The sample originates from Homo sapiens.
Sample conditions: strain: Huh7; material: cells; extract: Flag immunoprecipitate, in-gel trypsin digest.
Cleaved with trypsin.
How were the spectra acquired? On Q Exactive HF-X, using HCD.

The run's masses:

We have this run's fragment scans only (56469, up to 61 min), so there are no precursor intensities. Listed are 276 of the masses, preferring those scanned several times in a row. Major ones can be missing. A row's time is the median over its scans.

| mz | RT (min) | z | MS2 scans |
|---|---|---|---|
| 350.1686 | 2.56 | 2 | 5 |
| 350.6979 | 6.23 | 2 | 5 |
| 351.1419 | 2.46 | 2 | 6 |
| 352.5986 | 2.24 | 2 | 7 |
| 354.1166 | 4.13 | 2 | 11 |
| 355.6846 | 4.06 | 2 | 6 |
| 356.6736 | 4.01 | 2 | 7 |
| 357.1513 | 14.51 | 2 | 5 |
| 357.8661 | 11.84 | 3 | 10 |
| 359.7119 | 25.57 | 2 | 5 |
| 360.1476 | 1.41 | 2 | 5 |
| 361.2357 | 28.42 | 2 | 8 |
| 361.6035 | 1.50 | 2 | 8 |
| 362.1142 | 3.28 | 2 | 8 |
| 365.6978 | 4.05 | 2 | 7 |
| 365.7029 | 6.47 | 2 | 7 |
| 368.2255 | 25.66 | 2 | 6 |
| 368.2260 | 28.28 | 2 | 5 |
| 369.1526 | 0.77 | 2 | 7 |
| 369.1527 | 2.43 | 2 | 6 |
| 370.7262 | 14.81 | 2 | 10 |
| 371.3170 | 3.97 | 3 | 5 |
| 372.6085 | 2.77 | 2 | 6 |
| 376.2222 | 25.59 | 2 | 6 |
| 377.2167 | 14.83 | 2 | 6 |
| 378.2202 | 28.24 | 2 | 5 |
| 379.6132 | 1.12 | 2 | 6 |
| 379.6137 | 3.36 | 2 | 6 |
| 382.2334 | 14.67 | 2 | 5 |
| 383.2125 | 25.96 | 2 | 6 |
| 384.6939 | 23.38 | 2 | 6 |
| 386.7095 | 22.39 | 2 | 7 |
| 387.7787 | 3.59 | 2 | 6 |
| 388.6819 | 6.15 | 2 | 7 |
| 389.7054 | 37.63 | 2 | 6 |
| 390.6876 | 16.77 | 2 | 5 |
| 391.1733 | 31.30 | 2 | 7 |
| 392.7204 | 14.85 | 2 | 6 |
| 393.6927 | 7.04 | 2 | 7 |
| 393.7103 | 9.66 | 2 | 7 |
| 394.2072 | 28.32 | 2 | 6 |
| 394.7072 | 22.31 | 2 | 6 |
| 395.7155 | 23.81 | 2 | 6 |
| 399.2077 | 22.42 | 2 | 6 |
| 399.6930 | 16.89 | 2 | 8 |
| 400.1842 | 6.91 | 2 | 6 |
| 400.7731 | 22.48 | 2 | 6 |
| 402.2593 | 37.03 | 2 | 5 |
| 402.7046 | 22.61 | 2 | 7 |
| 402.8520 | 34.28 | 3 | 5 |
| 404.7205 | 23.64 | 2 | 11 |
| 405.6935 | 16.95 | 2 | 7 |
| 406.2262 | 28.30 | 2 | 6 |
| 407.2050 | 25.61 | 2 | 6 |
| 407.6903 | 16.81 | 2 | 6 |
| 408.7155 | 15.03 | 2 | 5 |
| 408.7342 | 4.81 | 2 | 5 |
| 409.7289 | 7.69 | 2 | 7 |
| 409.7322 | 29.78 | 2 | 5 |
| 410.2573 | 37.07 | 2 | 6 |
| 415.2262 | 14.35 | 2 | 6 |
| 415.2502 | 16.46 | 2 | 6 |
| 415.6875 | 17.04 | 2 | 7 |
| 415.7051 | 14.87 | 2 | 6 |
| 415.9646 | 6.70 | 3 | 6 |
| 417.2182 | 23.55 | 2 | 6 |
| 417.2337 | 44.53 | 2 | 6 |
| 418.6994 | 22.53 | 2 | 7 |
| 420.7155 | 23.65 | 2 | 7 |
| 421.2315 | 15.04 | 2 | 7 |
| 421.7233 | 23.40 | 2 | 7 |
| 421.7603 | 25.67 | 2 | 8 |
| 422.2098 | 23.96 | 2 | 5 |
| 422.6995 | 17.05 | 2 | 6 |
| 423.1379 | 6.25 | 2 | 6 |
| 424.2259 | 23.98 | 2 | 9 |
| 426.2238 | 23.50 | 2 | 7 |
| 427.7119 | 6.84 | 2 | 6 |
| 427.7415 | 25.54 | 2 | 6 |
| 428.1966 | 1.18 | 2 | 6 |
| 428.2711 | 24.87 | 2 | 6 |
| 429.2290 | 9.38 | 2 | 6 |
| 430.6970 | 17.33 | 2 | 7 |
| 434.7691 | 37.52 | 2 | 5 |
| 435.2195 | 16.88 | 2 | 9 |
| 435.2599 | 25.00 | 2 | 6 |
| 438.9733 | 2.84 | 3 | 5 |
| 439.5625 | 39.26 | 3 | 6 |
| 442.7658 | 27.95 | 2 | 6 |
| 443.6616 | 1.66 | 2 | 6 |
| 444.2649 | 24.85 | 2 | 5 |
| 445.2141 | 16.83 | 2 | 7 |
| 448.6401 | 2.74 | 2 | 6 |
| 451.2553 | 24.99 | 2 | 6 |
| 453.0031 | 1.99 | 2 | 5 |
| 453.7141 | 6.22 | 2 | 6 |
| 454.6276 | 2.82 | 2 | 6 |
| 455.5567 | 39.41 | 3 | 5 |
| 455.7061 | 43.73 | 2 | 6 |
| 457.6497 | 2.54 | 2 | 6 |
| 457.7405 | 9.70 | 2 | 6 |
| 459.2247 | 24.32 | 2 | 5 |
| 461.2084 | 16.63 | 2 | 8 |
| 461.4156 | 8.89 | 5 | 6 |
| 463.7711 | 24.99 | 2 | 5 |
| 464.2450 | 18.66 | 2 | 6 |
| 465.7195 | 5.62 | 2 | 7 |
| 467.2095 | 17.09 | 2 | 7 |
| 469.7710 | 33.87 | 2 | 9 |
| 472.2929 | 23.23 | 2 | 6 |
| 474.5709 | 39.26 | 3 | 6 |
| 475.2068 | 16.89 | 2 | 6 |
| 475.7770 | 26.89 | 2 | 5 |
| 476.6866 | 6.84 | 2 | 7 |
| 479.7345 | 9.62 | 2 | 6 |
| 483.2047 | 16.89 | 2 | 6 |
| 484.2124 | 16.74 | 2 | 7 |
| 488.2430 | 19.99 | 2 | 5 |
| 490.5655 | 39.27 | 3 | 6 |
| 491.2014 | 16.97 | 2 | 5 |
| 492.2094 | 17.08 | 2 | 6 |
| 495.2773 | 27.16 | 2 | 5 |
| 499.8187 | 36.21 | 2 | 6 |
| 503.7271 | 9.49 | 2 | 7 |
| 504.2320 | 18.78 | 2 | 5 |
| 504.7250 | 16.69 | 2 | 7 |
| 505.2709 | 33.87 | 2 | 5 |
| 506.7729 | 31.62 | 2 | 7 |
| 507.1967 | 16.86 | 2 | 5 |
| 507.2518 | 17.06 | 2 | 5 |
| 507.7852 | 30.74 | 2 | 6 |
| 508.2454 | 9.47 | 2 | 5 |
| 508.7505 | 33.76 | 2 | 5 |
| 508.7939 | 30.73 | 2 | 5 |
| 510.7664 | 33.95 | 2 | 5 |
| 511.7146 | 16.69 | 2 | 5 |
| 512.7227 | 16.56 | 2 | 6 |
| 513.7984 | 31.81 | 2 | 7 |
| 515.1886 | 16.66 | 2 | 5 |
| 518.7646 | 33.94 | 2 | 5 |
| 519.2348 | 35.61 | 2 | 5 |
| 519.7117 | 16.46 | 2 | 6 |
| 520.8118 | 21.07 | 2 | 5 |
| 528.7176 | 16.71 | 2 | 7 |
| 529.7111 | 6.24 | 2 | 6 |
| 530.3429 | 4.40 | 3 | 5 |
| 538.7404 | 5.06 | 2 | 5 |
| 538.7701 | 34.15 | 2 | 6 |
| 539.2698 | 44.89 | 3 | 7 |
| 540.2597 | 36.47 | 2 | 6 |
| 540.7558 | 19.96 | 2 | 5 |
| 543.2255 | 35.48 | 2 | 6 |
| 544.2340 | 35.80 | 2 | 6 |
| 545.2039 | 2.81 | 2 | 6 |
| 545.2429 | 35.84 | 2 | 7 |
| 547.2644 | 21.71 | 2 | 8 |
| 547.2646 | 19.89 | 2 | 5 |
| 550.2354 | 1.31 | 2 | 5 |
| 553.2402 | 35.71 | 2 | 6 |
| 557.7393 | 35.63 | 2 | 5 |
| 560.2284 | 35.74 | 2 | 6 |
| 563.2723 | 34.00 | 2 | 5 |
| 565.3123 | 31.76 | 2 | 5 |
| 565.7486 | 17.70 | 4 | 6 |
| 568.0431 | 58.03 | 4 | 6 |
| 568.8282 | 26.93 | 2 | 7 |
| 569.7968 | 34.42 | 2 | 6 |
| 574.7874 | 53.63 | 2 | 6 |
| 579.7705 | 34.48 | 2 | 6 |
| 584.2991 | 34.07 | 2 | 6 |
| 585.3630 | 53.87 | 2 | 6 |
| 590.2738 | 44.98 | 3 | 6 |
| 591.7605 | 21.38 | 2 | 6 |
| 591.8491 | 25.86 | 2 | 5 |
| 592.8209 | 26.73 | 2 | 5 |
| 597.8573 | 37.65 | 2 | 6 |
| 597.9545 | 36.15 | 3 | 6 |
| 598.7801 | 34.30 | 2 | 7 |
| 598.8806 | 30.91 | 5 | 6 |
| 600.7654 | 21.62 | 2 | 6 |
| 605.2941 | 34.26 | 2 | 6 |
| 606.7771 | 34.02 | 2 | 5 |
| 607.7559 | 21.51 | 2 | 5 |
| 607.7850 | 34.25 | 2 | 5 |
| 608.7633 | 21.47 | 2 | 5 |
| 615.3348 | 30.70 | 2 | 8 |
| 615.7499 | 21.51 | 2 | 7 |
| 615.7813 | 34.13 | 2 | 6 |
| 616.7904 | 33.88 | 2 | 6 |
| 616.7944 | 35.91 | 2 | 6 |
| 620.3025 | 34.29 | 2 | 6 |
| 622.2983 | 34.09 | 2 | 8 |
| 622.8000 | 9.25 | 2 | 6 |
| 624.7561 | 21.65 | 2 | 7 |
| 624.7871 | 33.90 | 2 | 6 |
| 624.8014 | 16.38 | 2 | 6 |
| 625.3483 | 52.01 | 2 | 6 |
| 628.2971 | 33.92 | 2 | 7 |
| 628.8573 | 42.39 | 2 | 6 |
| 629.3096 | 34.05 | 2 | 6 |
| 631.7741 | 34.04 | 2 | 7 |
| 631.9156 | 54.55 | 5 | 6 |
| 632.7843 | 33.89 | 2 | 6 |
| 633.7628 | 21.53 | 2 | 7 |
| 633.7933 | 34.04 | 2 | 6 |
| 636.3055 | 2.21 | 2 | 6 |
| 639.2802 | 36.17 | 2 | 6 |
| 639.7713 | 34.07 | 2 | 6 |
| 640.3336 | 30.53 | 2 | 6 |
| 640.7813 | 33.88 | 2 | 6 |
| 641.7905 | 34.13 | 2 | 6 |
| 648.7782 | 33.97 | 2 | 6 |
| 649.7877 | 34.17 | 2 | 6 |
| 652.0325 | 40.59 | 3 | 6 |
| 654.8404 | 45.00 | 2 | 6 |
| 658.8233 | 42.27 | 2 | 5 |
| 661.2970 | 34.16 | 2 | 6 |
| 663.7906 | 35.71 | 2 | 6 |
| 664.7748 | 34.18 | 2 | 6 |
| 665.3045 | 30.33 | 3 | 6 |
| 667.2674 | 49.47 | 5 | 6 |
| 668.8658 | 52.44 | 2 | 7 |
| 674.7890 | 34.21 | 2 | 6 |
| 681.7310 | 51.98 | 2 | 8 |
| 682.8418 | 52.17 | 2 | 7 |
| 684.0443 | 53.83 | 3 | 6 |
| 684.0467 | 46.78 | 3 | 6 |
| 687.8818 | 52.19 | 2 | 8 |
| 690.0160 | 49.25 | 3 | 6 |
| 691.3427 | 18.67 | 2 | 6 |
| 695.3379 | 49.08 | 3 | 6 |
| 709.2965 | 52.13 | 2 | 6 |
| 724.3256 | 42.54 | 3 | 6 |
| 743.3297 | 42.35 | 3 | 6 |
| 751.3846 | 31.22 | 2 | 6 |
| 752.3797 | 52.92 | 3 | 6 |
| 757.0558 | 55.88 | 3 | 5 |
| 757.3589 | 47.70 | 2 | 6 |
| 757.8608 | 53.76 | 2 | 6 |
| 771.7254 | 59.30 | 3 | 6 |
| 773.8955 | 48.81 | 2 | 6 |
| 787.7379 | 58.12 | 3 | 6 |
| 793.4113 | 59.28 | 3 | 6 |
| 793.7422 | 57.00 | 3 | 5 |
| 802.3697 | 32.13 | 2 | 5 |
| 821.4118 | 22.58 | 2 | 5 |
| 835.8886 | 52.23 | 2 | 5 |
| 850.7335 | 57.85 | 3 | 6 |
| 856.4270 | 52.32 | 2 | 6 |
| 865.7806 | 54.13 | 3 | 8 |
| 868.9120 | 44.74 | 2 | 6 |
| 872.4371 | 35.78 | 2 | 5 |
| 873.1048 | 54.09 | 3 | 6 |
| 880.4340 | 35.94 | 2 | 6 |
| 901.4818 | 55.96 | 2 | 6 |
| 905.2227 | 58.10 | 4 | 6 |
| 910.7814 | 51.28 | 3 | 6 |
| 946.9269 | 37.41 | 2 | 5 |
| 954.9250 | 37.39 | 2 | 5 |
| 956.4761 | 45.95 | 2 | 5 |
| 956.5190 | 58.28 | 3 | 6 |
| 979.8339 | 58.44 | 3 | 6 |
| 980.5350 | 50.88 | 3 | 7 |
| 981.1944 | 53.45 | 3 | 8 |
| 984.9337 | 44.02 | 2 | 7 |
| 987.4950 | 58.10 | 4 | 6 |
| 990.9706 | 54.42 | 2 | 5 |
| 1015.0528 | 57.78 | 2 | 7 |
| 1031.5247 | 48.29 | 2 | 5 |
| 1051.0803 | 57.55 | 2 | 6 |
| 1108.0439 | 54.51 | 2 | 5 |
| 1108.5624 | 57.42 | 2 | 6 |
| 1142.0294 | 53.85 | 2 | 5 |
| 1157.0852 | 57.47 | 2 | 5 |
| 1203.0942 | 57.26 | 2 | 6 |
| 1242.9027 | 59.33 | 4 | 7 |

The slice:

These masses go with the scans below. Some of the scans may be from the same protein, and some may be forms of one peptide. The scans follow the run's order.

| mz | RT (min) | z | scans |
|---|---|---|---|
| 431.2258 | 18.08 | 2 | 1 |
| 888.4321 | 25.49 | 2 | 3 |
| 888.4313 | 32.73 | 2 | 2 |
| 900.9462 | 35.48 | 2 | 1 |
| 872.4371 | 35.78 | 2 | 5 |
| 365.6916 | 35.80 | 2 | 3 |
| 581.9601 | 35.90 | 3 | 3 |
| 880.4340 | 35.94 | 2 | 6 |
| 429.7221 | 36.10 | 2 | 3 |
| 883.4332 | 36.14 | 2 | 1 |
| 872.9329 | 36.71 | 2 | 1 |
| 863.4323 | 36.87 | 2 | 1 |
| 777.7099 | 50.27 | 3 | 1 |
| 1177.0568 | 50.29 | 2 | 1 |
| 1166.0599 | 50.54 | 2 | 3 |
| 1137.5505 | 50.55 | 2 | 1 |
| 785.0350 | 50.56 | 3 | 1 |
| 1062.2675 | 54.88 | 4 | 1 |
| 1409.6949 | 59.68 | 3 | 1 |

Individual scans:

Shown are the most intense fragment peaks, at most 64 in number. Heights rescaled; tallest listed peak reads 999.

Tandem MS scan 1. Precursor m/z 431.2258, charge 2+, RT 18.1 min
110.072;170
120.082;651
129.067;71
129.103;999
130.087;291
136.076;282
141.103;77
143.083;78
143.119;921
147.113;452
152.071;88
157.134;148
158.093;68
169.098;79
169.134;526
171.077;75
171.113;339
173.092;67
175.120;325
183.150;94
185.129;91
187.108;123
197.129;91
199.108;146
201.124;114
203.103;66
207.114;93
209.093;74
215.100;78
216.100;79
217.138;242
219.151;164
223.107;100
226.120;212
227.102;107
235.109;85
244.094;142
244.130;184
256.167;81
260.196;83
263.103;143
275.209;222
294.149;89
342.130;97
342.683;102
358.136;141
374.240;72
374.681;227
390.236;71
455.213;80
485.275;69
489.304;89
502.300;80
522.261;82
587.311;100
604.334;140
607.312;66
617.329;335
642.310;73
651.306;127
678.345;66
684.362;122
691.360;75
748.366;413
Leading candidate: LPEDIM[+15.9949]K
Match confidence: almost certain
Next best: none
Peak identities:
147.113: y1
294.149: y2
522.261: y4
651.306: y5
748.366: y6
374.681: y6 2+
455.213: b4
129.103: y1-H2O
130.087: y1-NH3
684.362: y6-CH4SO
342.683: y6-CH4SO 2+
183.150: a2

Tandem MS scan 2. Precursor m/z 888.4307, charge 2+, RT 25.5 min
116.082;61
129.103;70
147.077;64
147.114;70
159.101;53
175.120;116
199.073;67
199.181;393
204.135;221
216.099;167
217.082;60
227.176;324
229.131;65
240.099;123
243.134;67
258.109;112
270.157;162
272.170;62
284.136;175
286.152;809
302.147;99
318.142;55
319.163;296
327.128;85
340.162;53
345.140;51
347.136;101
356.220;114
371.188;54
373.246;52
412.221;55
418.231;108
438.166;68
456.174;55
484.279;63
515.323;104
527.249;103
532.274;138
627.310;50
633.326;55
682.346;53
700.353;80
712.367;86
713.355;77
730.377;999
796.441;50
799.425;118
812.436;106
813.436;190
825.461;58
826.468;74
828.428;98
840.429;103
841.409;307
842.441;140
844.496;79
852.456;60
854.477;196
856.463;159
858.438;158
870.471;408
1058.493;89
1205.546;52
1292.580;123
Leading candidate: LLEQSEW[+31.9898]QPTNVDGK
Match confidence: highly likely
Next best: none
Peak identities:
147.114: y1
204.135: y2
319.163: y3
418.231: y4
532.274: y5
633.326: y6
730.377: y7
858.438: y8
1205.546: y10
1292.580: y11
227.176: b2
356.220: b3
484.279: b4
700.353: b6
129.103: y1-H2O
712.367: y7-H2O
713.355: y7-NH3
840.429: y8-H2O
841.409: y8-NH3
1058.493: y9-H2O
682.346: b6-H2O
199.181: a2
199.073: internal SE-H2O
216.099: internal QS
217.082: internal SE
240.099: internal EQ-H2O
243.134: internal LE
258.109: internal EQ
345.140: internal EQS
347.136: internal W[+31.9898]Q
412.221: internal PTNV
527.249: internal PTNVD

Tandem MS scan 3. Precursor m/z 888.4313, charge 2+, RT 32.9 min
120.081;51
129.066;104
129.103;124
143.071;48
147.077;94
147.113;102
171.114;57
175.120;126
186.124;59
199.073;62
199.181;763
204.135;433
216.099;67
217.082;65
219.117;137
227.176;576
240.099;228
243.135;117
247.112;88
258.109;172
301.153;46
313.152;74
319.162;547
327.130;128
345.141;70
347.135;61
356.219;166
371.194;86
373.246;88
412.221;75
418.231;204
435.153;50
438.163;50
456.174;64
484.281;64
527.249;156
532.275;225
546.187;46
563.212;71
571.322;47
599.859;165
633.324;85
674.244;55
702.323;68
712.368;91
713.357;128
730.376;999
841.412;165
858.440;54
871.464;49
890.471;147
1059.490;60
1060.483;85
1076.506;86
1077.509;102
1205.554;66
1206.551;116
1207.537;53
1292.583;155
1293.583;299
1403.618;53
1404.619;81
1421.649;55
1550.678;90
Same precursor as scan 2, but 7 min later. Recurring here: scan 2's y3, y4, y5, y6, y7, y8, y10 and y11.
Leading candidate: LLEQSEW[+31.9898]QPTNVDGK
Match confidence: highly likely
Next best: none
Peak identities:
147.113: y1
204.135: y2
319.162: y3
418.231: y4
532.275: y5
633.324: y6
730.376: y7
858.440: y8
1076.506: y9
1205.554: y10
1292.583: y11
227.176: b2
356.219: b3
484.281: b4
129.103: y1-H2O
186.124: y2-H2O
301.153: y3-H2O
712.368: y7-H2O
841.412: y8-NH3
1403.618: y12-NH3
199.181: a2
199.073: internal SE-H2O
216.099: internal QS
217.082: internal SE
240.099: internal EQ-H2O
243.135: internal LE
258.109: internal EQ
313.152: internal PTN
327.130: internal EQS-H2O
345.141: internal EQS
347.135: internal W[+31.9898]Q
371.194: internal LEQ
412.221: internal PTNV
435.153: internal SEW[+31.9898]
527.249: internal PTNVD
563.212: internal QSEW[+31.9898]
1077.509: y9 isotope
1404.619: y12-NH3 isotope

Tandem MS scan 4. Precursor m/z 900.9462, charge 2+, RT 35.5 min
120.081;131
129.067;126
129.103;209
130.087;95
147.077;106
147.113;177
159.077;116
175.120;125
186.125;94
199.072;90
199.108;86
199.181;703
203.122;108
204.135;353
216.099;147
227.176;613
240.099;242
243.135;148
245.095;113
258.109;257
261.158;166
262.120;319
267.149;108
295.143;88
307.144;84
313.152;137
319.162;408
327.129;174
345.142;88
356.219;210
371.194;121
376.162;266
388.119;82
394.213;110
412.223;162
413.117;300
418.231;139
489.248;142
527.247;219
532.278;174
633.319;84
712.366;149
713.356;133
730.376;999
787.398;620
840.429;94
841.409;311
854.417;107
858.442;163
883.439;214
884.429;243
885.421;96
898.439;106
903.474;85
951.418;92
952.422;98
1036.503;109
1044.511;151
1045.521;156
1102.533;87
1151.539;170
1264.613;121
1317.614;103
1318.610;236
Relative to scan 3, this peptide measures about 25.03 Da heavier. Shared peaks include scan 3's y1, y2, y3, y4, y5, y6, y7 and y8. Shifted by that mass: scan 3's y11 to 1317.614.
Leading candidate: LLEQSE[+57.0215]WQPTNVDGK
Match confidence: more likely than not
Next best: none
Peak identities:
147.113: y1
204.135: y2
319.162: y3
418.231: y4
532.278: y5
633.319: y6
730.376: y7
858.442: y8
1044.511: y9
1317.614: y11
227.176: b2
356.219: b3
129.103: y1-H2O
130.087: y1-NH3
186.125: y2-H2O
712.366: y7-H2O
713.356: y7-NH3
840.429: y8-H2O
841.409: y8-NH3
1151.539: b9-NH3
199.181: a2
199.108: internal PT
216.099: internal QS
240.099: internal EQ-H2O
243.135: internal LE
258.109: internal EQ
295.143: internal PTN-H2O
313.152: internal PTN
327.129: internal EQS-H2O
345.142: internal EQS
371.194: internal LEQ
412.223: internal PTNV
527.247: internal PTNVD
1045.521: y9 isotope

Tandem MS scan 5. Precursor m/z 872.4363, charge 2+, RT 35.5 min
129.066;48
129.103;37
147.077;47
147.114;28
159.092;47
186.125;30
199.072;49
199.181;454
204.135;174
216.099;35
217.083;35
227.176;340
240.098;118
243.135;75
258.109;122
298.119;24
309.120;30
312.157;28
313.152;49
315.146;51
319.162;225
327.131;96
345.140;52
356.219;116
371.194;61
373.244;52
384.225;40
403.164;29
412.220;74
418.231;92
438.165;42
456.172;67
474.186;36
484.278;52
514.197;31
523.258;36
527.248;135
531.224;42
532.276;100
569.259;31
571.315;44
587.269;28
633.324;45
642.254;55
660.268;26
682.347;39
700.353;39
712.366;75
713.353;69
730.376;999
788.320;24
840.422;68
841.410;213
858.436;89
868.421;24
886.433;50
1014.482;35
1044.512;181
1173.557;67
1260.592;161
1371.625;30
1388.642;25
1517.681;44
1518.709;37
Compared with scan 2, the neutral mass is about 31.99 Da lighter. The peaks in common include scan 2's y1, y2, y3, y4, y5, y6, y7 and y8. Shifted by that mass: that scan's y10 to 1173.557, y11 to 1260.592.
Leading candidate: LLEQSEWQPTNVDGK
Match confidence: almost certain
Next best: none
Peak identities:
147.114: y1
204.135: y2
319.162: y3
418.231: y4
532.276: y5
633.324: y6
730.376: y7
858.436: y8
1044.512: y9
1173.557: y10
1260.592: y11
1388.642: y12
1517.681: y13
227.176: b2
356.219: b3
484.278: b4
571.315: b5
700.353: b6
886.433: b7
129.103: y1-H2O
186.125: y2-H2O
712.366: y7-H2O
713.353: y7-NH3
840.422: y8-H2O
841.410: y8-NH3
1371.625: y12-NH3
682.347: b6-H2O
868.421: b7-H2O
199.181: a2
199.072: internal SE-H2O
216.099: internal QS
217.083: internal SE
240.098: internal EQ-H2O
243.135: internal LE
258.109: internal EQ
313.152: internal PTN
315.146: internal WQ
327.131: internal EQS-H2O
345.140: internal EQS
371.194: internal LEQ
403.164: internal SEW
412.220: internal PTNV
474.186: internal EQSE
527.248: internal PTNVD
531.224: internal QSEW
159.092: immonium W

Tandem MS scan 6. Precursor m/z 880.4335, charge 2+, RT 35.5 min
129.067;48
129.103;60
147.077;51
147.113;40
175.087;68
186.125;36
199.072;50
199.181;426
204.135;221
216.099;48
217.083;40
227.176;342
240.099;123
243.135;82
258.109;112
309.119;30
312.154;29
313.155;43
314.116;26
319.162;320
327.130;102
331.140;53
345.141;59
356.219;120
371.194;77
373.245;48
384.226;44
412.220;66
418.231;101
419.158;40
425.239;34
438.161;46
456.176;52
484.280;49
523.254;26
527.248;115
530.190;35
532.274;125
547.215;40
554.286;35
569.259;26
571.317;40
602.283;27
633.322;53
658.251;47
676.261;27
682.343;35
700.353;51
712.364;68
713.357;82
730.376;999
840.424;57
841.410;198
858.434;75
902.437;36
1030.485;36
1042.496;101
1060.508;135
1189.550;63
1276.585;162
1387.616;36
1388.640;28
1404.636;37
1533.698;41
Relative to scan 5, this peptide measures about 15.99 Da heavier. Recurring here: scan 5's y1, y2, y3, y4, y5, y6, y7 and y8. Moved by the same mass: that scan's b7 to 902.437, y9 to 1060.508, y10 to 1189.550, y11 to 1276.585, y12 to 1404.636.
Leading candidate: LLEQSEW[+15.9949]QPTNVDGK
Match confidence: highly likely
Next best: none
Peak identities:
147.113: y1
204.135: y2
319.162: y3
418.231: y4
532.274: y5
633.322: y6
730.376: y7
858.434: y8
1060.508: y9
1189.550: y10
1276.585: y11
1404.636: y12
1533.698: y13
227.176: b2
356.219: b3
484.280: b4
700.353: b6
902.437: b7
1030.485: b8
129.103: y1-H2O
186.125: y2-H2O
712.364: y7-H2O
840.424: y8-H2O
841.410: y8-NH3
1042.496: y9-H2O
1387.616: y12-NH3
554.286: b5-NH3
682.343: b6-H2O
199.181: a2
199.072: internal SE-H2O
216.099: internal QS
217.083: internal SE
240.099: internal EQ-H2O
243.135: internal LE
258.109: internal EQ
327.130: internal EQS-H2O
331.140: internal W[+15.9949]Q
345.141: internal EQS
371.194: internal LEQ
412.220: internal PTNV
419.158: internal SEW[+15.9949]
527.248: internal PTNVD
547.215: internal QSEW[+15.9949]

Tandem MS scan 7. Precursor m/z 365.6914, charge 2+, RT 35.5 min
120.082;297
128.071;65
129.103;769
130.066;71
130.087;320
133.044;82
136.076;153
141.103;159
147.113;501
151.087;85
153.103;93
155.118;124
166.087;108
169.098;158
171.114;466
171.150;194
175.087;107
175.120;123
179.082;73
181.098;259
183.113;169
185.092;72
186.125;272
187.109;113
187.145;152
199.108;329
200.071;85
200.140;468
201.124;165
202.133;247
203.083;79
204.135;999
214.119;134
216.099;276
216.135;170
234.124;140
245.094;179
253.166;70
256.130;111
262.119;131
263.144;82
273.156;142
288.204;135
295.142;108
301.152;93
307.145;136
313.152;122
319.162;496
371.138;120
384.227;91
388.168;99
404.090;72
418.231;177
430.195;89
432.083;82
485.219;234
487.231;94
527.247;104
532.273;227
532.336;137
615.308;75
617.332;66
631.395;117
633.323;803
Relative to scan 5, the neutral mass is about 1013.49 Da lighter. Shared peaks include scan 5's y1, y2, y3, y4, y5 and y6.
Leading candidate: PTNVDGK
Match confidence: almost certain
Next best: none
Peak identities:
147.113: y1
204.135: y2
319.162: y3
418.231: y4
532.273: y5
633.323: y6
199.108: b2
313.152: b3
527.247: b5
129.103: y1-H2O
130.087: y1-NH3
186.125: y2-H2O
187.109: y2-NH3
301.152: y3-H2O
615.308: y6-H2O
181.098: b2-H2O
295.142: b3-H2O
171.114: a2
214.119: internal NV
216.099: internal TN
430.195: internal TNVD

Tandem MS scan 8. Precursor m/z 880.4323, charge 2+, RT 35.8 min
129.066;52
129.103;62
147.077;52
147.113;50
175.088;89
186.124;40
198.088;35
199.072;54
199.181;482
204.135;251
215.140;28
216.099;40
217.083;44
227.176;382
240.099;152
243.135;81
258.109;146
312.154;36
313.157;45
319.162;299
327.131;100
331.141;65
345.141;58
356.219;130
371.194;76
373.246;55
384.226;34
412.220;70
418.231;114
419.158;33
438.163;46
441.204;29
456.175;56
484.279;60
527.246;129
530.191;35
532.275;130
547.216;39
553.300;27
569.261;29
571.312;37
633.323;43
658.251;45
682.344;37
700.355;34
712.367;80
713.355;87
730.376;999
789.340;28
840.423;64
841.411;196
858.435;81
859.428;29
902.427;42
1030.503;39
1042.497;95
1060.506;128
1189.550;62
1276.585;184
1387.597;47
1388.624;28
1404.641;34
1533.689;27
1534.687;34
Same precursor as scan 6 and at about the same time. Recurring here: scan 6's y6, y7, y8, y9, y10, y11, y12 and y13.
Leading candidate: LLEQSEW[+15.9949]QPTNVDGK
Match confidence: highly likely
Next best: none
Peak identities:
147.113: y1
204.135: y2
319.162: y3
418.231: y4
532.275: y5
633.323: y6
730.376: y7
858.435: y8
1060.506: y9
1189.550: y10
1276.585: y11
1404.641: y12
1533.689: y13
227.176: b2
356.219: b3
484.279: b4
571.312: b5
700.355: b6
902.427: b7
129.103: y1-H2O
186.124: y2-H2O
712.367: y7-H2O
713.355: y7-NH3
840.423: y8-H2O
841.411: y8-NH3
1042.497: y9-H2O
553.300: b5-H2O
682.344: b6-H2O
199.181: a2
198.088: internal QS-H2O
199.072: internal SE-H2O
215.140: internal LE-CO
216.099: internal QS
217.083: internal SE
240.099: internal EQ-H2O
243.135: internal LE
258.109: internal EQ
327.131: internal EQS-H2O
331.141: internal W[+15.9949]Q
345.141: internal EQS
371.194: internal LEQ
412.220: internal PTNV
419.158: internal SEW[+15.9949]
527.246: internal PTNVD
547.216: internal QSEW[+15.9949]
1534.687: y13 isotope

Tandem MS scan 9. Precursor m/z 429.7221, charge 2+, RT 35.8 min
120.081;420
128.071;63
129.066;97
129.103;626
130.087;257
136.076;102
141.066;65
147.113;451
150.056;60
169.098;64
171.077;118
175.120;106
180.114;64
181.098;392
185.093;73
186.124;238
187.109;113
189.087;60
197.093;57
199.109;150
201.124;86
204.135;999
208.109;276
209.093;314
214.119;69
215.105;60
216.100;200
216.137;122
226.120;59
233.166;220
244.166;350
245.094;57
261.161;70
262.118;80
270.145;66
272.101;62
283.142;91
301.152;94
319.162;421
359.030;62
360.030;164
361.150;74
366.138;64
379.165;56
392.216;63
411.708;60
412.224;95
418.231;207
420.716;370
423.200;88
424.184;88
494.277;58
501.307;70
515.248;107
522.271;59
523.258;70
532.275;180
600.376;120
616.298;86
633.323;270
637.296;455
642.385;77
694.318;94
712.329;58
Compared with scan 7, this peptide measures about 128.06 Da heavier. Shared peaks include scan 7's y1, y2, y3, y4, y5 and y6.
Leading candidate: QPTNVDGK
Match confidence: almost certain
Next best: none
Peak identities:
147.113: y1
204.135: y2
319.162: y3
418.231: y4
532.275: y5
633.323: y6
226.120: b2
712.329: b7
129.103: y1-H2O
130.087: y1-NH3
186.124: y2-H2O
187.109: y2-NH3
301.152: y3-H2O
515.248: y5-NH3
616.298: y6-NH3
208.109: b2-H2O
209.093: b2-NH3
423.200: b4-H2O
424.184: b4-NH3
522.271: b5-H2O
523.258: b5-NH3
637.296: b6-H2O
694.318: b7-H2O
420.716: precursor-H2O 2+
181.098: internal PT-H2O
199.109: internal PT
214.119: internal NV
215.105: internal VD
216.100: internal TN
412.224: internal PTNV

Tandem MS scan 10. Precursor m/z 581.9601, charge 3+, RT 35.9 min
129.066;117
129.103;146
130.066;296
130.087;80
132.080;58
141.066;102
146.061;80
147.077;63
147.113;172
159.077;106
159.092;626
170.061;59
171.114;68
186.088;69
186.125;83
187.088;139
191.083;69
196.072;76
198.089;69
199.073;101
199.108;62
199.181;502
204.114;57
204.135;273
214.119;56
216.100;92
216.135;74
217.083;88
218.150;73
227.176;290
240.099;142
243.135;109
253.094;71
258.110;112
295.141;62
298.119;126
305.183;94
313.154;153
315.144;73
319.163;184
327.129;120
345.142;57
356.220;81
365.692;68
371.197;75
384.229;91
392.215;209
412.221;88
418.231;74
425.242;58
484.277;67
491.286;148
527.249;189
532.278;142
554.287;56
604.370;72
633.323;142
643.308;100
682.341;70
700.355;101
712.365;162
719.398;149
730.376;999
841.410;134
Same neutral mass as scan 5, in a different charge state and at about the same time. Shared peaks include that scan's b6, y1, y2, y3, y4, y5, y6 and y7.
Leading candidate: LLEQSEWQPTNVDGK
Match confidence: almost certain
Next best: none
Peak identities:
147.113: y1
204.135: y2
319.163: y3
418.231: y4
532.278: y5
633.323: y6
730.376: y7
365.692: y7 2+
227.176: b2
356.220: b3
484.277: b4
700.355: b6
129.103: y1-H2O
130.087: y1-NH3
186.125: y2-H2O
712.365: y7-H2O
841.410: y8-NH3
554.287: b5-NH3
682.341: b6-H2O
199.181: a2
171.114: internal PT-CO
198.089: internal QS-H2O
199.073: internal SE-H2O
199.108: internal PT
214.119: internal NV
216.100: internal QS
217.083: internal SE
240.099: internal EQ-H2O
243.135: internal LE
258.110: internal EQ
295.141: internal PTN-H2O
313.154: internal PTN
327.129: internal EQS-H2O
345.142: internal EQS
371.197: internal LEQ
412.221: internal PTNV
527.249: internal PTNVD
159.092: immonium W

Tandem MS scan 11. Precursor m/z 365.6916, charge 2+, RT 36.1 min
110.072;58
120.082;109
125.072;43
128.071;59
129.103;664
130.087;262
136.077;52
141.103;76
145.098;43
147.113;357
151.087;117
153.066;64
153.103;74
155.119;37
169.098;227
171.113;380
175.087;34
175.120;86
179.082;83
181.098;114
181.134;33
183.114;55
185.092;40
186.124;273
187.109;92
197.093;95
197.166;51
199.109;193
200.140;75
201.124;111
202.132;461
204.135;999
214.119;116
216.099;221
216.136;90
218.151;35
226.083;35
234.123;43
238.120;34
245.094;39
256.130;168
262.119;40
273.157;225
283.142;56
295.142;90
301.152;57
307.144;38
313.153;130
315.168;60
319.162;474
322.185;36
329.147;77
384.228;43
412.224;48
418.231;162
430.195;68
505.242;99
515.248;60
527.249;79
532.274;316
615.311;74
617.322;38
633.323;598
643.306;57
The same precursor as scan 7. Shared peaks include that scan's b3, b5, y1, y2, y3, y4, y5 and y6.
Leading candidate: PTNVDGK
Match confidence: almost certain
Next best: none
Peak identities:
147.113: y1
204.135: y2
319.162: y3
418.231: y4
532.274: y5
633.323: y6
199.109: b2
313.153: b3
412.224: b4
527.249: b5
129.103: y1-H2O
130.087: y1-NH3
186.124: y2-H2O
187.109: y2-NH3
301.152: y3-H2O
515.248: y5-NH3
615.311: y6-H2O
181.098: b2-H2O
295.142: b3-H2O
171.113: a2
384.228: a4
214.119: internal NV
216.099: internal TN
315.168: internal TNV
329.147: internal NVD
430.195: internal TNVD

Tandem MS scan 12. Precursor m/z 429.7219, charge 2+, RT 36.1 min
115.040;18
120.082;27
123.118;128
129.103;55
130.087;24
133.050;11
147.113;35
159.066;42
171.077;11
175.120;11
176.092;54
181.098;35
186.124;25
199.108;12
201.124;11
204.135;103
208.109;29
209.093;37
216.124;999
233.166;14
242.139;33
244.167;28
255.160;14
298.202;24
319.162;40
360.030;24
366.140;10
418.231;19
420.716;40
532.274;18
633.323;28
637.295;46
Same precursor as scan 9 and at about the same time. The peaks in common include scan 9's y1, y2, y3, y4, y5 and y6.
Leading candidate: QPTNVDGK
Match confidence: almost certain
Next best: none
Peak identities:
147.113: y1
204.135: y2
319.162: y3
418.231: y4
532.274: y5
633.323: y6
129.103: y1-H2O
130.087: y1-NH3
186.124: y2-H2O
208.109: b2-H2O
209.093: b2-NH3
637.295: b6-H2O
420.716: precursor-H2O 2+

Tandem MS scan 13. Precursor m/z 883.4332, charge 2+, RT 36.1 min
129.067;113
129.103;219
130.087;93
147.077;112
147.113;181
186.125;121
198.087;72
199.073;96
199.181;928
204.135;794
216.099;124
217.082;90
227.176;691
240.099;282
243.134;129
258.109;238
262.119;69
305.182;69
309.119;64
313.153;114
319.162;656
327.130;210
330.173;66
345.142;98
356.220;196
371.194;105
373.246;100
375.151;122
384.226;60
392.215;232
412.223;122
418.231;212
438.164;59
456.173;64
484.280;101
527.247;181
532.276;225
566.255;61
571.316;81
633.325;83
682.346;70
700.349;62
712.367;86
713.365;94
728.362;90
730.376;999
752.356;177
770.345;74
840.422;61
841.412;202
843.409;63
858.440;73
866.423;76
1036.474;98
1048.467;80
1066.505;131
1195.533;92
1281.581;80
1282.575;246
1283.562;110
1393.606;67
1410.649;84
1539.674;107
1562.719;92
Leading candidate: no peptide assigned

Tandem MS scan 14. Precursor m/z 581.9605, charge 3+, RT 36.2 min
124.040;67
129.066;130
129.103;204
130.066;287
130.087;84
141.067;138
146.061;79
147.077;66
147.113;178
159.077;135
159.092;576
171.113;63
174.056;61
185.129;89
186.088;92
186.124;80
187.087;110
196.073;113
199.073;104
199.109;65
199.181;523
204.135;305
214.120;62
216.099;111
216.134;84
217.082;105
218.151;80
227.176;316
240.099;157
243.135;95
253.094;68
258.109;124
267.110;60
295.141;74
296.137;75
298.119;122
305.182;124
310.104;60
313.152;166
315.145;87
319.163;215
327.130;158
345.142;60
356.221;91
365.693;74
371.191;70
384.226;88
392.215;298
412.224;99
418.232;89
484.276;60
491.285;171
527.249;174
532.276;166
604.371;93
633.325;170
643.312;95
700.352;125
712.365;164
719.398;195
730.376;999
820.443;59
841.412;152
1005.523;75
The same precursor as scan 10 and at about the same time. Recurring here: scan 10's y1, y2, y3, y4, y5, y6, y7 and y7 2+.
Leading candidate: LLEQSEWQPTNVDGK
Match confidence: almost certain
Next best: none
Peak identities:
147.113: y1
204.135: y2
319.163: y3
418.232: y4
532.276: y5
633.325: y6
730.376: y7
365.693: y7 2+
227.176: b2
356.221: b3
484.276: b4
700.352: b6
129.103: y1-H2O
130.087: y1-NH3
186.124: y2-H2O
712.365: y7-H2O
841.412: y8-NH3
199.181: a2
171.113: internal PT-CO
199.073: internal SE-H2O
199.109: internal PT
214.120: internal NV
216.099: internal QS
217.082: internal SE
240.099: internal EQ-H2O
243.135: internal LE
258.109: internal EQ
295.141: internal PTN-H2O
313.152: internal PTN
315.145: internal WQ
327.130: internal EQS-H2O
345.142: internal EQS
412.224: internal PTNV
527.249: internal PTNVD
159.092: immonium W

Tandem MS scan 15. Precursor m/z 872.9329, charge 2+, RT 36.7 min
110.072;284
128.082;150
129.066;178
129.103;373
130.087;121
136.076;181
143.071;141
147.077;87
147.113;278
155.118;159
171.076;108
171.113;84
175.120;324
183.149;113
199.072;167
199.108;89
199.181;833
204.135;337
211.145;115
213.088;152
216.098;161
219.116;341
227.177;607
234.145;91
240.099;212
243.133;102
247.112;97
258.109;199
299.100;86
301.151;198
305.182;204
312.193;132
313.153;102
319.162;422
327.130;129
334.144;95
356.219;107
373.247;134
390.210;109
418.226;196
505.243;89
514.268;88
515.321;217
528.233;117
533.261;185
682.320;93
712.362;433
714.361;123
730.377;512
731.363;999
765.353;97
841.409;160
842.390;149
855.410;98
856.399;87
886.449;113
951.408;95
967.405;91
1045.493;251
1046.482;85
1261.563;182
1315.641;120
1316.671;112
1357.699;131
Relative to scan 14, the neutral mass is about 0.99 Da heavier. Recurring here: scan 14's b2, b3, y1, y2, y3 and y4. Moved by the same mass: that scan's y5 to 533.261, y7 to 731.363.
Leading candidate: LLEQSEWQPTN[+0.9840]VDGK
Match confidence: highly likely
Next best: none
Peak identities:
147.113: y1
204.135: y2
319.162: y3
418.226: y4
533.261: y5
731.363: y7
1045.493: y9
1261.563: y11
227.177: b2
356.219: b3
129.103: y1-H2O
130.087: y1-NH3
301.151: y3-H2O
841.409: y8-H2O
842.390: y8-NH3
199.181: a2
528.233: internal PTN[+0.9840]VD

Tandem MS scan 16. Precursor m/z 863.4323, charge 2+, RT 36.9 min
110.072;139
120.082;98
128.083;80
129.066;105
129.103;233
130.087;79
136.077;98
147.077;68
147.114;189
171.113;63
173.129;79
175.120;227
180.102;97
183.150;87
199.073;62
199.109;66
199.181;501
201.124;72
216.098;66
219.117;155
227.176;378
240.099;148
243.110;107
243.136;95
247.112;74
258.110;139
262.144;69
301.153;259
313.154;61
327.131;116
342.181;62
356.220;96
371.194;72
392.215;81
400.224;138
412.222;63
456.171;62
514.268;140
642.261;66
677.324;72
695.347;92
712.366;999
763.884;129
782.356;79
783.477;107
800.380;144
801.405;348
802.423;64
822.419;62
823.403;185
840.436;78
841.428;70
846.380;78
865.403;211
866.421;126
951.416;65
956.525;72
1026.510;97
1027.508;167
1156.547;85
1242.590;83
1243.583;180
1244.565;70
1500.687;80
Compared with scan 5, the neutral mass is about 18.01 Da lighter. Recurring here: scan 5's b2, b3 and y1. Shifted by that mass: scan 5's y3 to 301.153, y4 to 400.224, y5 to 514.268, y7 to 712.366, y8 to 840.436.
Leading candidate: LLEQSEWQPTNVD[-18.0106]GK
Match confidence: highly likely
Next best: none
Peak identities:
147.114: y1
301.153: y3
400.224: y4
514.268: y5
712.366: y7
840.436: y8
1026.510: y9
1242.590: y11
227.176: b2
356.220: b3
129.103: y1-H2O
130.087: y1-NH3
695.347: y7-NH3
822.419: y8-H2O
823.403: y8-NH3
677.324: y12-NH3 2+
199.181: a2
313.154: internal PTN
371.194: internal LEQ
412.222: internal PTNV

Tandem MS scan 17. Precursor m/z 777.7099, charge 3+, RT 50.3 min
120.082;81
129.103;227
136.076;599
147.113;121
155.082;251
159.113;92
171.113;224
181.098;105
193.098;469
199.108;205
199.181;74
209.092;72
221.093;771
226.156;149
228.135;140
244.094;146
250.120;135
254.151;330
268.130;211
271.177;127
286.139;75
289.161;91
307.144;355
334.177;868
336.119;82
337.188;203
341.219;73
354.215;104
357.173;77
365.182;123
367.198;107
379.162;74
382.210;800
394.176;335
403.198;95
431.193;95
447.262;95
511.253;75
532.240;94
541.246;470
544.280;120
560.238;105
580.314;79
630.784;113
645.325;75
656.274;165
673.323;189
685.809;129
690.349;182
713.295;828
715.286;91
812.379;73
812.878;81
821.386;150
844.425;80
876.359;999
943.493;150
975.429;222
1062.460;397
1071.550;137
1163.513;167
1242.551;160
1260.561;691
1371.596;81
Leading candidate: GYLLNEPGVQPTSVYGDFSC[+57.0215]K
Match confidence: almost certain
Next best: none
Peak identities:
147.113: y1
307.144: y2
394.176: y3
541.246: y4
656.274: y5
713.295: y6
876.359: y7
975.429: y8
1062.460: y9
1163.513: y10
1260.561: y11
630.784: y11 2+
821.386: y15 2+
221.093: b2
334.177: b3
447.262: b4
690.349: b6
844.425: b8
943.493: b9
1071.550: b10
129.103: y1-H2O
1242.551: y11-H2O
1371.596: y12-NH3
685.809: y12-H2O 2+
812.379: y15-H2O 2+
812.878: y15-NH3 2+
544.280: b5-NH3
673.323: b6-NH3
193.098: a2
155.082: internal PG
171.113: internal PT-CO
181.098: internal PT-H2O
199.108: internal PT
228.135: internal LN
244.094: internal NE
254.151: internal PGV
268.130: internal PTS-H2O
286.139: internal PTS
336.119: internal YGD
341.219: internal LLN
382.210: internal PGVQ
580.314: internal PGVQPT
120.082: immonium F
136.076: immonium Y

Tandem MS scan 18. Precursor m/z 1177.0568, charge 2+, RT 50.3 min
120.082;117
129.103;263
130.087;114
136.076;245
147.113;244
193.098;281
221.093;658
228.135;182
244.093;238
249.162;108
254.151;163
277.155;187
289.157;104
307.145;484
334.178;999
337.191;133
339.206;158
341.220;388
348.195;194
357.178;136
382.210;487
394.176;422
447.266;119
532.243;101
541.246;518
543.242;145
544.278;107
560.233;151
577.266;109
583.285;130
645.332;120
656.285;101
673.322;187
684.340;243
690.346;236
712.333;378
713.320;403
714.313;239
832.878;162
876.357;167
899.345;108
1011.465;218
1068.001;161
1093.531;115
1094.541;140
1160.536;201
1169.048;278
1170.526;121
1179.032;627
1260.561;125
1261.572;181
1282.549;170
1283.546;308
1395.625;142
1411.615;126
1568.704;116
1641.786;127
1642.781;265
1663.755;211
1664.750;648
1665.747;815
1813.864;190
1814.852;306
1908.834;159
Compared with scan 17, this peptide measures about 21.99 Da heavier. Recurring here: scan 17's b3, b4, y1, y2, y3, y4, y7 and y11. Moved by the same mass: scan 17's b6 to 712.333, b10 to 1093.531.
Leading candidate: GYLLNEPGVQPTSVYGDFSC[+57.0215]K plus a sodium ion in place of a proton (+21.982 Da), site not determined
Match confidence: highly likely
Next best: none
Peak identities:
147.113: y1
307.145: y2
394.176: y3
541.246: y4
876.357: y7
1260.561: y11
221.093: b2
334.178: b3
447.266: b4
712.333: b6
1093.531: b10
129.103: y1-H2O
130.087: y1-NH3
544.278: b5-NH3
193.098: a2
684.340: a6
254.151: internal PGV
341.220: internal LLN
382.210: internal PGVQ
120.082: immonium F
136.076: immonium Y
1094.541: b10 isotope
1261.572: y11 isotope

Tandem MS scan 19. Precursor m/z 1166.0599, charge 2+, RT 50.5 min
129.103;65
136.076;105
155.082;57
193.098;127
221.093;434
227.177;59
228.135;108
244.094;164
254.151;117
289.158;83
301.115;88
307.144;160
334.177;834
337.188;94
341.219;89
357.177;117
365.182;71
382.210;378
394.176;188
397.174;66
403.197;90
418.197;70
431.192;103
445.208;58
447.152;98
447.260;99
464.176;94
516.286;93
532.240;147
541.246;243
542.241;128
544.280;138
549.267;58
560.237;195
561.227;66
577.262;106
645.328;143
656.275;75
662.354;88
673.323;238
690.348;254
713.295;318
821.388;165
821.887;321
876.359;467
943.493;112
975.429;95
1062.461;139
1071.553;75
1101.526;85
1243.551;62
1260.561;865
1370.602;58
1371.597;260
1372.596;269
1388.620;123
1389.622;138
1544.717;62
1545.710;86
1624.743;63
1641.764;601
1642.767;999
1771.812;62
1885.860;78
The same neutral mass as scan 17, at another charge and at about the same time. The peaks in common include that scan's y4, y5, y6, y7, y8, y9, y11 and y15 2+.
Leading candidate: GYLLNEPGVQPTSVYGDFSC[+57.0215]K
Match confidence: almost certain
Next best: none
Peak identities:
307.144: y2
394.176: y3
541.246: y4
656.275: y5
713.295: y6
876.359: y7
975.429: y8
1062.461: y9
1260.561: y11
1388.620: y12
1544.717: y14
1641.764: y15
821.388: y15 2+
221.093: b2
334.177: b3
447.260: b4
690.348: b6
943.493: b9
1071.553: b10
129.103: y1-H2O
1370.602: y12-H2O
1371.597: y12-NH3
1624.743: y15-NH3
544.280: b5-NH3
673.323: b6-NH3
193.098: a2
662.354: a6
155.082: internal PG
227.177: internal LL
228.135: internal LN
244.094: internal NE
254.151: internal PGV
341.219: internal LLN
357.177: internal LNE
382.210: internal PGVQ
136.076: immonium Y
821.887: y15 2+ isotope
1372.596: y12-NH3 isotope
1389.622: y12 isotope
1545.710: y14 isotope
1642.767: y15 isotope

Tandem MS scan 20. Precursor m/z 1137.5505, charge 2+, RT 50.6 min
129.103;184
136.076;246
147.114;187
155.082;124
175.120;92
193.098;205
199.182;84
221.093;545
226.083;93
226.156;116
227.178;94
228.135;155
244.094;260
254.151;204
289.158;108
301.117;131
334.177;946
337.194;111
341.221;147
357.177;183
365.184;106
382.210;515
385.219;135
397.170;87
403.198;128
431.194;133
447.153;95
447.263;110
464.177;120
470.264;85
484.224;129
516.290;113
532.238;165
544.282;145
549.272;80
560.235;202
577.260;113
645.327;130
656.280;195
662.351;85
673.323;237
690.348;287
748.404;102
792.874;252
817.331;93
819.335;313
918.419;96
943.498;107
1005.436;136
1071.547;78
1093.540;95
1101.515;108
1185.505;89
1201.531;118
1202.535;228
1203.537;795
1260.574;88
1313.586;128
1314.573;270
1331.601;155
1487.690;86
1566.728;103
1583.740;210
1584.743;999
Against scan 19, the neutral mass is about 57.02 Da lighter. Recurring here: scan 19's b2, b3, b4, b6, b9 and b10. Shifted by that mass: scan 19's y4 to 484.224, y6 to 656.280, y7 to 819.335, y9 to 1005.436, y11 to 1203.537.
Leading candidate: GYLLNEPGVQPTSVYGDFSCK
Match confidence: almost certain
Next best: none
Peak identities:
147.114: y1
484.224: y4
656.280: y6
819.335: y7
1005.436: y9
1203.537: y11
1331.601: y12
1487.690: y14
1584.743: y15
792.874: y15 2+
221.093: b2
334.177: b3
447.263: b4
690.348: b6
943.498: b9
1071.547: b10
129.103: y1-H2O
1313.586: y12-H2O
1314.573: y12-NH3
1566.728: y15-H2O
544.282: b5-NH3
673.323: b6-NH3
193.098: a2
662.351: a6
155.082: internal PG
199.182: internal LL-CO
226.083: internal NE-H2O
227.178: internal LL
228.135: internal LN
244.094: internal NE
254.151: internal PGV
341.221: internal LLN
357.177: internal LNE
382.210: internal PGVQ
470.264: internal LLNE
136.076: immonium Y

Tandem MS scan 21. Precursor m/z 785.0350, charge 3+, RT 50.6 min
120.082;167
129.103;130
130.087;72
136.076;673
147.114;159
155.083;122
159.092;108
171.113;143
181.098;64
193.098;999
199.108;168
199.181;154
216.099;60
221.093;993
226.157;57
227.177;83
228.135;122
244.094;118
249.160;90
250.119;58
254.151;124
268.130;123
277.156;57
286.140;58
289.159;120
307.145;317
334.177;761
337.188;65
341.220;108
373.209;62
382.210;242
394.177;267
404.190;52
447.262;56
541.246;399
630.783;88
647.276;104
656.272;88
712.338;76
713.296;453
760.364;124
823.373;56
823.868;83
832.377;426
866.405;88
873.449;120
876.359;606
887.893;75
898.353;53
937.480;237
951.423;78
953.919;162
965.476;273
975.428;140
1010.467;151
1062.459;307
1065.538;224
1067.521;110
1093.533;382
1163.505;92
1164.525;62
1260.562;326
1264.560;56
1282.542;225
Same neutral mass as scan 18, at another charge and at about the same time. The peaks in common include scan 18's b4, b10, y1, y2, y3, y4, y7 and y11.
Leading candidate: GYLLNEPGVQPTSVYGDFSC[+57.0215]K plus a sodium ion in place of a proton (+21.982 Da), site not determined
Match confidence: highly likely
Next best: none
Peak identities:
147.114: y1
307.145: y2
394.177: y3
541.246: y4
656.272: y5
713.296: y6
876.359: y7
975.428: y8
1062.459: y9
1163.505: y10
1260.562: y11
630.783: y11 2+
953.919: y17 2+
1010.467: y18 2+
221.093: b2
334.177: b3
447.262: b4
866.405: b8
965.476: b9
1093.533: b10
129.103: y1-H2O
130.087: y1-NH3
887.893: y16-H2O 2+
193.098: a2
937.480: a9
1065.538: a10
155.083: internal PG
171.113: internal PT-CO
181.098: internal PT-H2O
199.108: internal PT
199.181: internal LL-CO
227.177: internal LL
228.135: internal LN
249.160: internal YL-CO
254.151: internal PGV
268.130: internal PTS-H2O
277.156: internal YL
286.140: internal PTS
341.220: internal LLN
382.210: internal PGVQ
120.082: immonium F
136.076: immonium Y

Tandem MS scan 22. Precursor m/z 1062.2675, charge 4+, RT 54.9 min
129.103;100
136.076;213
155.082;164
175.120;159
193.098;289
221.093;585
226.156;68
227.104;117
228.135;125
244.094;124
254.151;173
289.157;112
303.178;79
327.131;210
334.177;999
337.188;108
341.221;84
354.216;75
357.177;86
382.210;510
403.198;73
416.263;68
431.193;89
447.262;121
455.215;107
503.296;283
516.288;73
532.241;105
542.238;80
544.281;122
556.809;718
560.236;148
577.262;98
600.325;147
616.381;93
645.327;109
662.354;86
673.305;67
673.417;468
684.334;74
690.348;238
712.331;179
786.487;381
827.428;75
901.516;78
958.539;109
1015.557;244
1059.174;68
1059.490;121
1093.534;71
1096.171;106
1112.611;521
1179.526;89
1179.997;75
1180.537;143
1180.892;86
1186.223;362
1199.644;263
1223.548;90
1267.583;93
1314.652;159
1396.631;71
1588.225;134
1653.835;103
Leading candidate: GYLLNEPGVQPTSVYGDFSC[+57.0215]KEEPEIDSPGGDIGLSLQR + a sodium ion in place of a proton (+21.982 Da) (site open)
Match confidence: about even
Next best: none
Peak identities:
175.120: y1
303.178: y2
416.263: y3
503.296: y4
616.381: y5
786.487: y7
901.516: y8
958.539: y9
1015.557: y10
1112.611: y11
556.809: y11 2+
1199.644: y12
600.325: y12 2+
827.428: y16 2+
1588.225: y29 2+
1186.223: y33 3+
221.093: b2
334.177: b3
447.262: b4
690.348: b6
544.281: b5-NH3
1223.548: b22-H2O 2+
193.098: a2
662.354: a6
155.082: internal PG
227.104: internal EP
228.135: internal LN
244.094: internal NE
254.151: internal PGV
327.131: internal PGGD
341.221: internal LLN
357.177: internal LNE
382.210: internal PGVQ
455.215: internal PEID
136.076: immonium Y

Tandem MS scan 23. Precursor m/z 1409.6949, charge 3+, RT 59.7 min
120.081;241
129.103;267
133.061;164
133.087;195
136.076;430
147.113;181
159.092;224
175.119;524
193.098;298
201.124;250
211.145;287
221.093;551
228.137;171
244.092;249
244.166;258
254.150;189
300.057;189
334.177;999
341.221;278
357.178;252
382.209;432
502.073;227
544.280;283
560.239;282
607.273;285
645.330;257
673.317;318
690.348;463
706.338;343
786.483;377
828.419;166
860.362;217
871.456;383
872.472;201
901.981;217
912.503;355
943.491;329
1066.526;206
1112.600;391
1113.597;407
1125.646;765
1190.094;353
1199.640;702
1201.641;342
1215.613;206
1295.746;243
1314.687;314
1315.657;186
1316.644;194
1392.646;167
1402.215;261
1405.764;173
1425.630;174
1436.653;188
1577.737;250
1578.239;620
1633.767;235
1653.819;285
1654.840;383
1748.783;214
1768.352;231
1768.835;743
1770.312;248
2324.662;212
Leading candidate: GYLLNEPGVQPTSVYGDFSC[+57.0215]KEEPEIDSPGGDIGLSLQR with an M+3 precursor
Match confidence: highly likely
Next best: GYLLNEPGVQ[+0.9840]PTSVYGDFSC[+57.0215]KEEPEIDSPGGDIGLSLQR with an M+2 precursor, less likely
Peak identities, taking the likeliest candidate:
175.119: y1
786.483: y7
1112.600: y11
1199.640: y12
221.093: b2
334.177: b3
690.348: b6
943.491: b9
544.280: b5-NH3
673.317: b6-NH3
193.098: a2
254.150: internal PGV
341.221: internal LLN
357.178: internal LNE
382.209: internal PGVQ
120.081: immonium F
136.076: immonium Y
1113.597: y11 isotope

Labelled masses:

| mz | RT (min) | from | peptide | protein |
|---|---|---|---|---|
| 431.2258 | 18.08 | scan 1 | LPEDIM[+15.9949]K | IRF1 |
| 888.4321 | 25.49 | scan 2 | LLEQSEW[+31.9898]QPTNVDGK | IRF1 |
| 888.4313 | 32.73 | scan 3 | LLEQSEW[+31.9898]QPTNVDGK | IRF1 |
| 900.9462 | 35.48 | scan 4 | LLEQSE[+57.0215]WQPTNVDGK (uncertain) | IRF1, if the peptide is right |
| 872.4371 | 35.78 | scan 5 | LLEQSEWQPTNVDGK | IRF1 |
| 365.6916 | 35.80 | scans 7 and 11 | PTNVDGK | IRF1 |
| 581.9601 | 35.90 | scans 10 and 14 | LLEQSEWQPTNVDGK | IRF1 |
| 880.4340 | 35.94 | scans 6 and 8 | LLEQSEW[+15.9949]QPTNVDGK | IRF1 |
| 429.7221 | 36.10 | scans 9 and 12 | QPTNVDGK | IRF1 |
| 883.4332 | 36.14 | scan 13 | not assigned | - |
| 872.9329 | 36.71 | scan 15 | LLEQSEWQPTN[+0.9840]VDGK | IRF1 |
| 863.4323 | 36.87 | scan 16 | LLEQSEWQPTNVD[-18.0106]GK | IRF1 |
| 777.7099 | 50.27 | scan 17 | GYLLNEPGVQPTSVYGDFSC[+57.0215]K | IRF1 |
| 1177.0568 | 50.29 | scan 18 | GYLLNEPGVQPTSVYGDFSC[+57.0215]K with a sodium ion in place of a proton (+21.982 Da); the site is not settled | IRF1 |
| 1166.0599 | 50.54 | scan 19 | GYLLNEPGVQPTSVYGDFSC[+57.0215]K | IRF1 |
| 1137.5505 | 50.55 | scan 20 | GYLLNEPGVQPTSVYGDFSCK | IRF1 |
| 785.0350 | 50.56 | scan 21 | GYLLNEPGVQPTSVYGDFSC[+57.0215]K, carrying a sodium ion in place of a proton (+21.982 Da) at an undetermined site | IRF1 |
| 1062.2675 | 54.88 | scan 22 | GYLLNEPGVQPTSVYGDFSC[+57.0215]KEEPEIDSPGGDIGLSLQR, carrying a sodium ion in place of a proton (+21.982 Da) at an undetermined site (only a guess) | IRF1, if the peptide is right |
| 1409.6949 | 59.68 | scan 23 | GYLLNEPGVQPTSVYGDFSC[+57.0215]KEEPEIDSPGGDIGLSLQR with an M+3 precursor | IRF1 |

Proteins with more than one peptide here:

- Scans 1, 2, 3, 5, 6, 7, 8, 9, 10, 11, 12, 14, 15, 16, 17, 18, 19, 20, 21 and 23: 6 peptides of Interferon regulatory factor 1 (IRF1, P10914). These scans cover residues 233-293 of its 325 residues. Scans 4 and 22 may belong here too.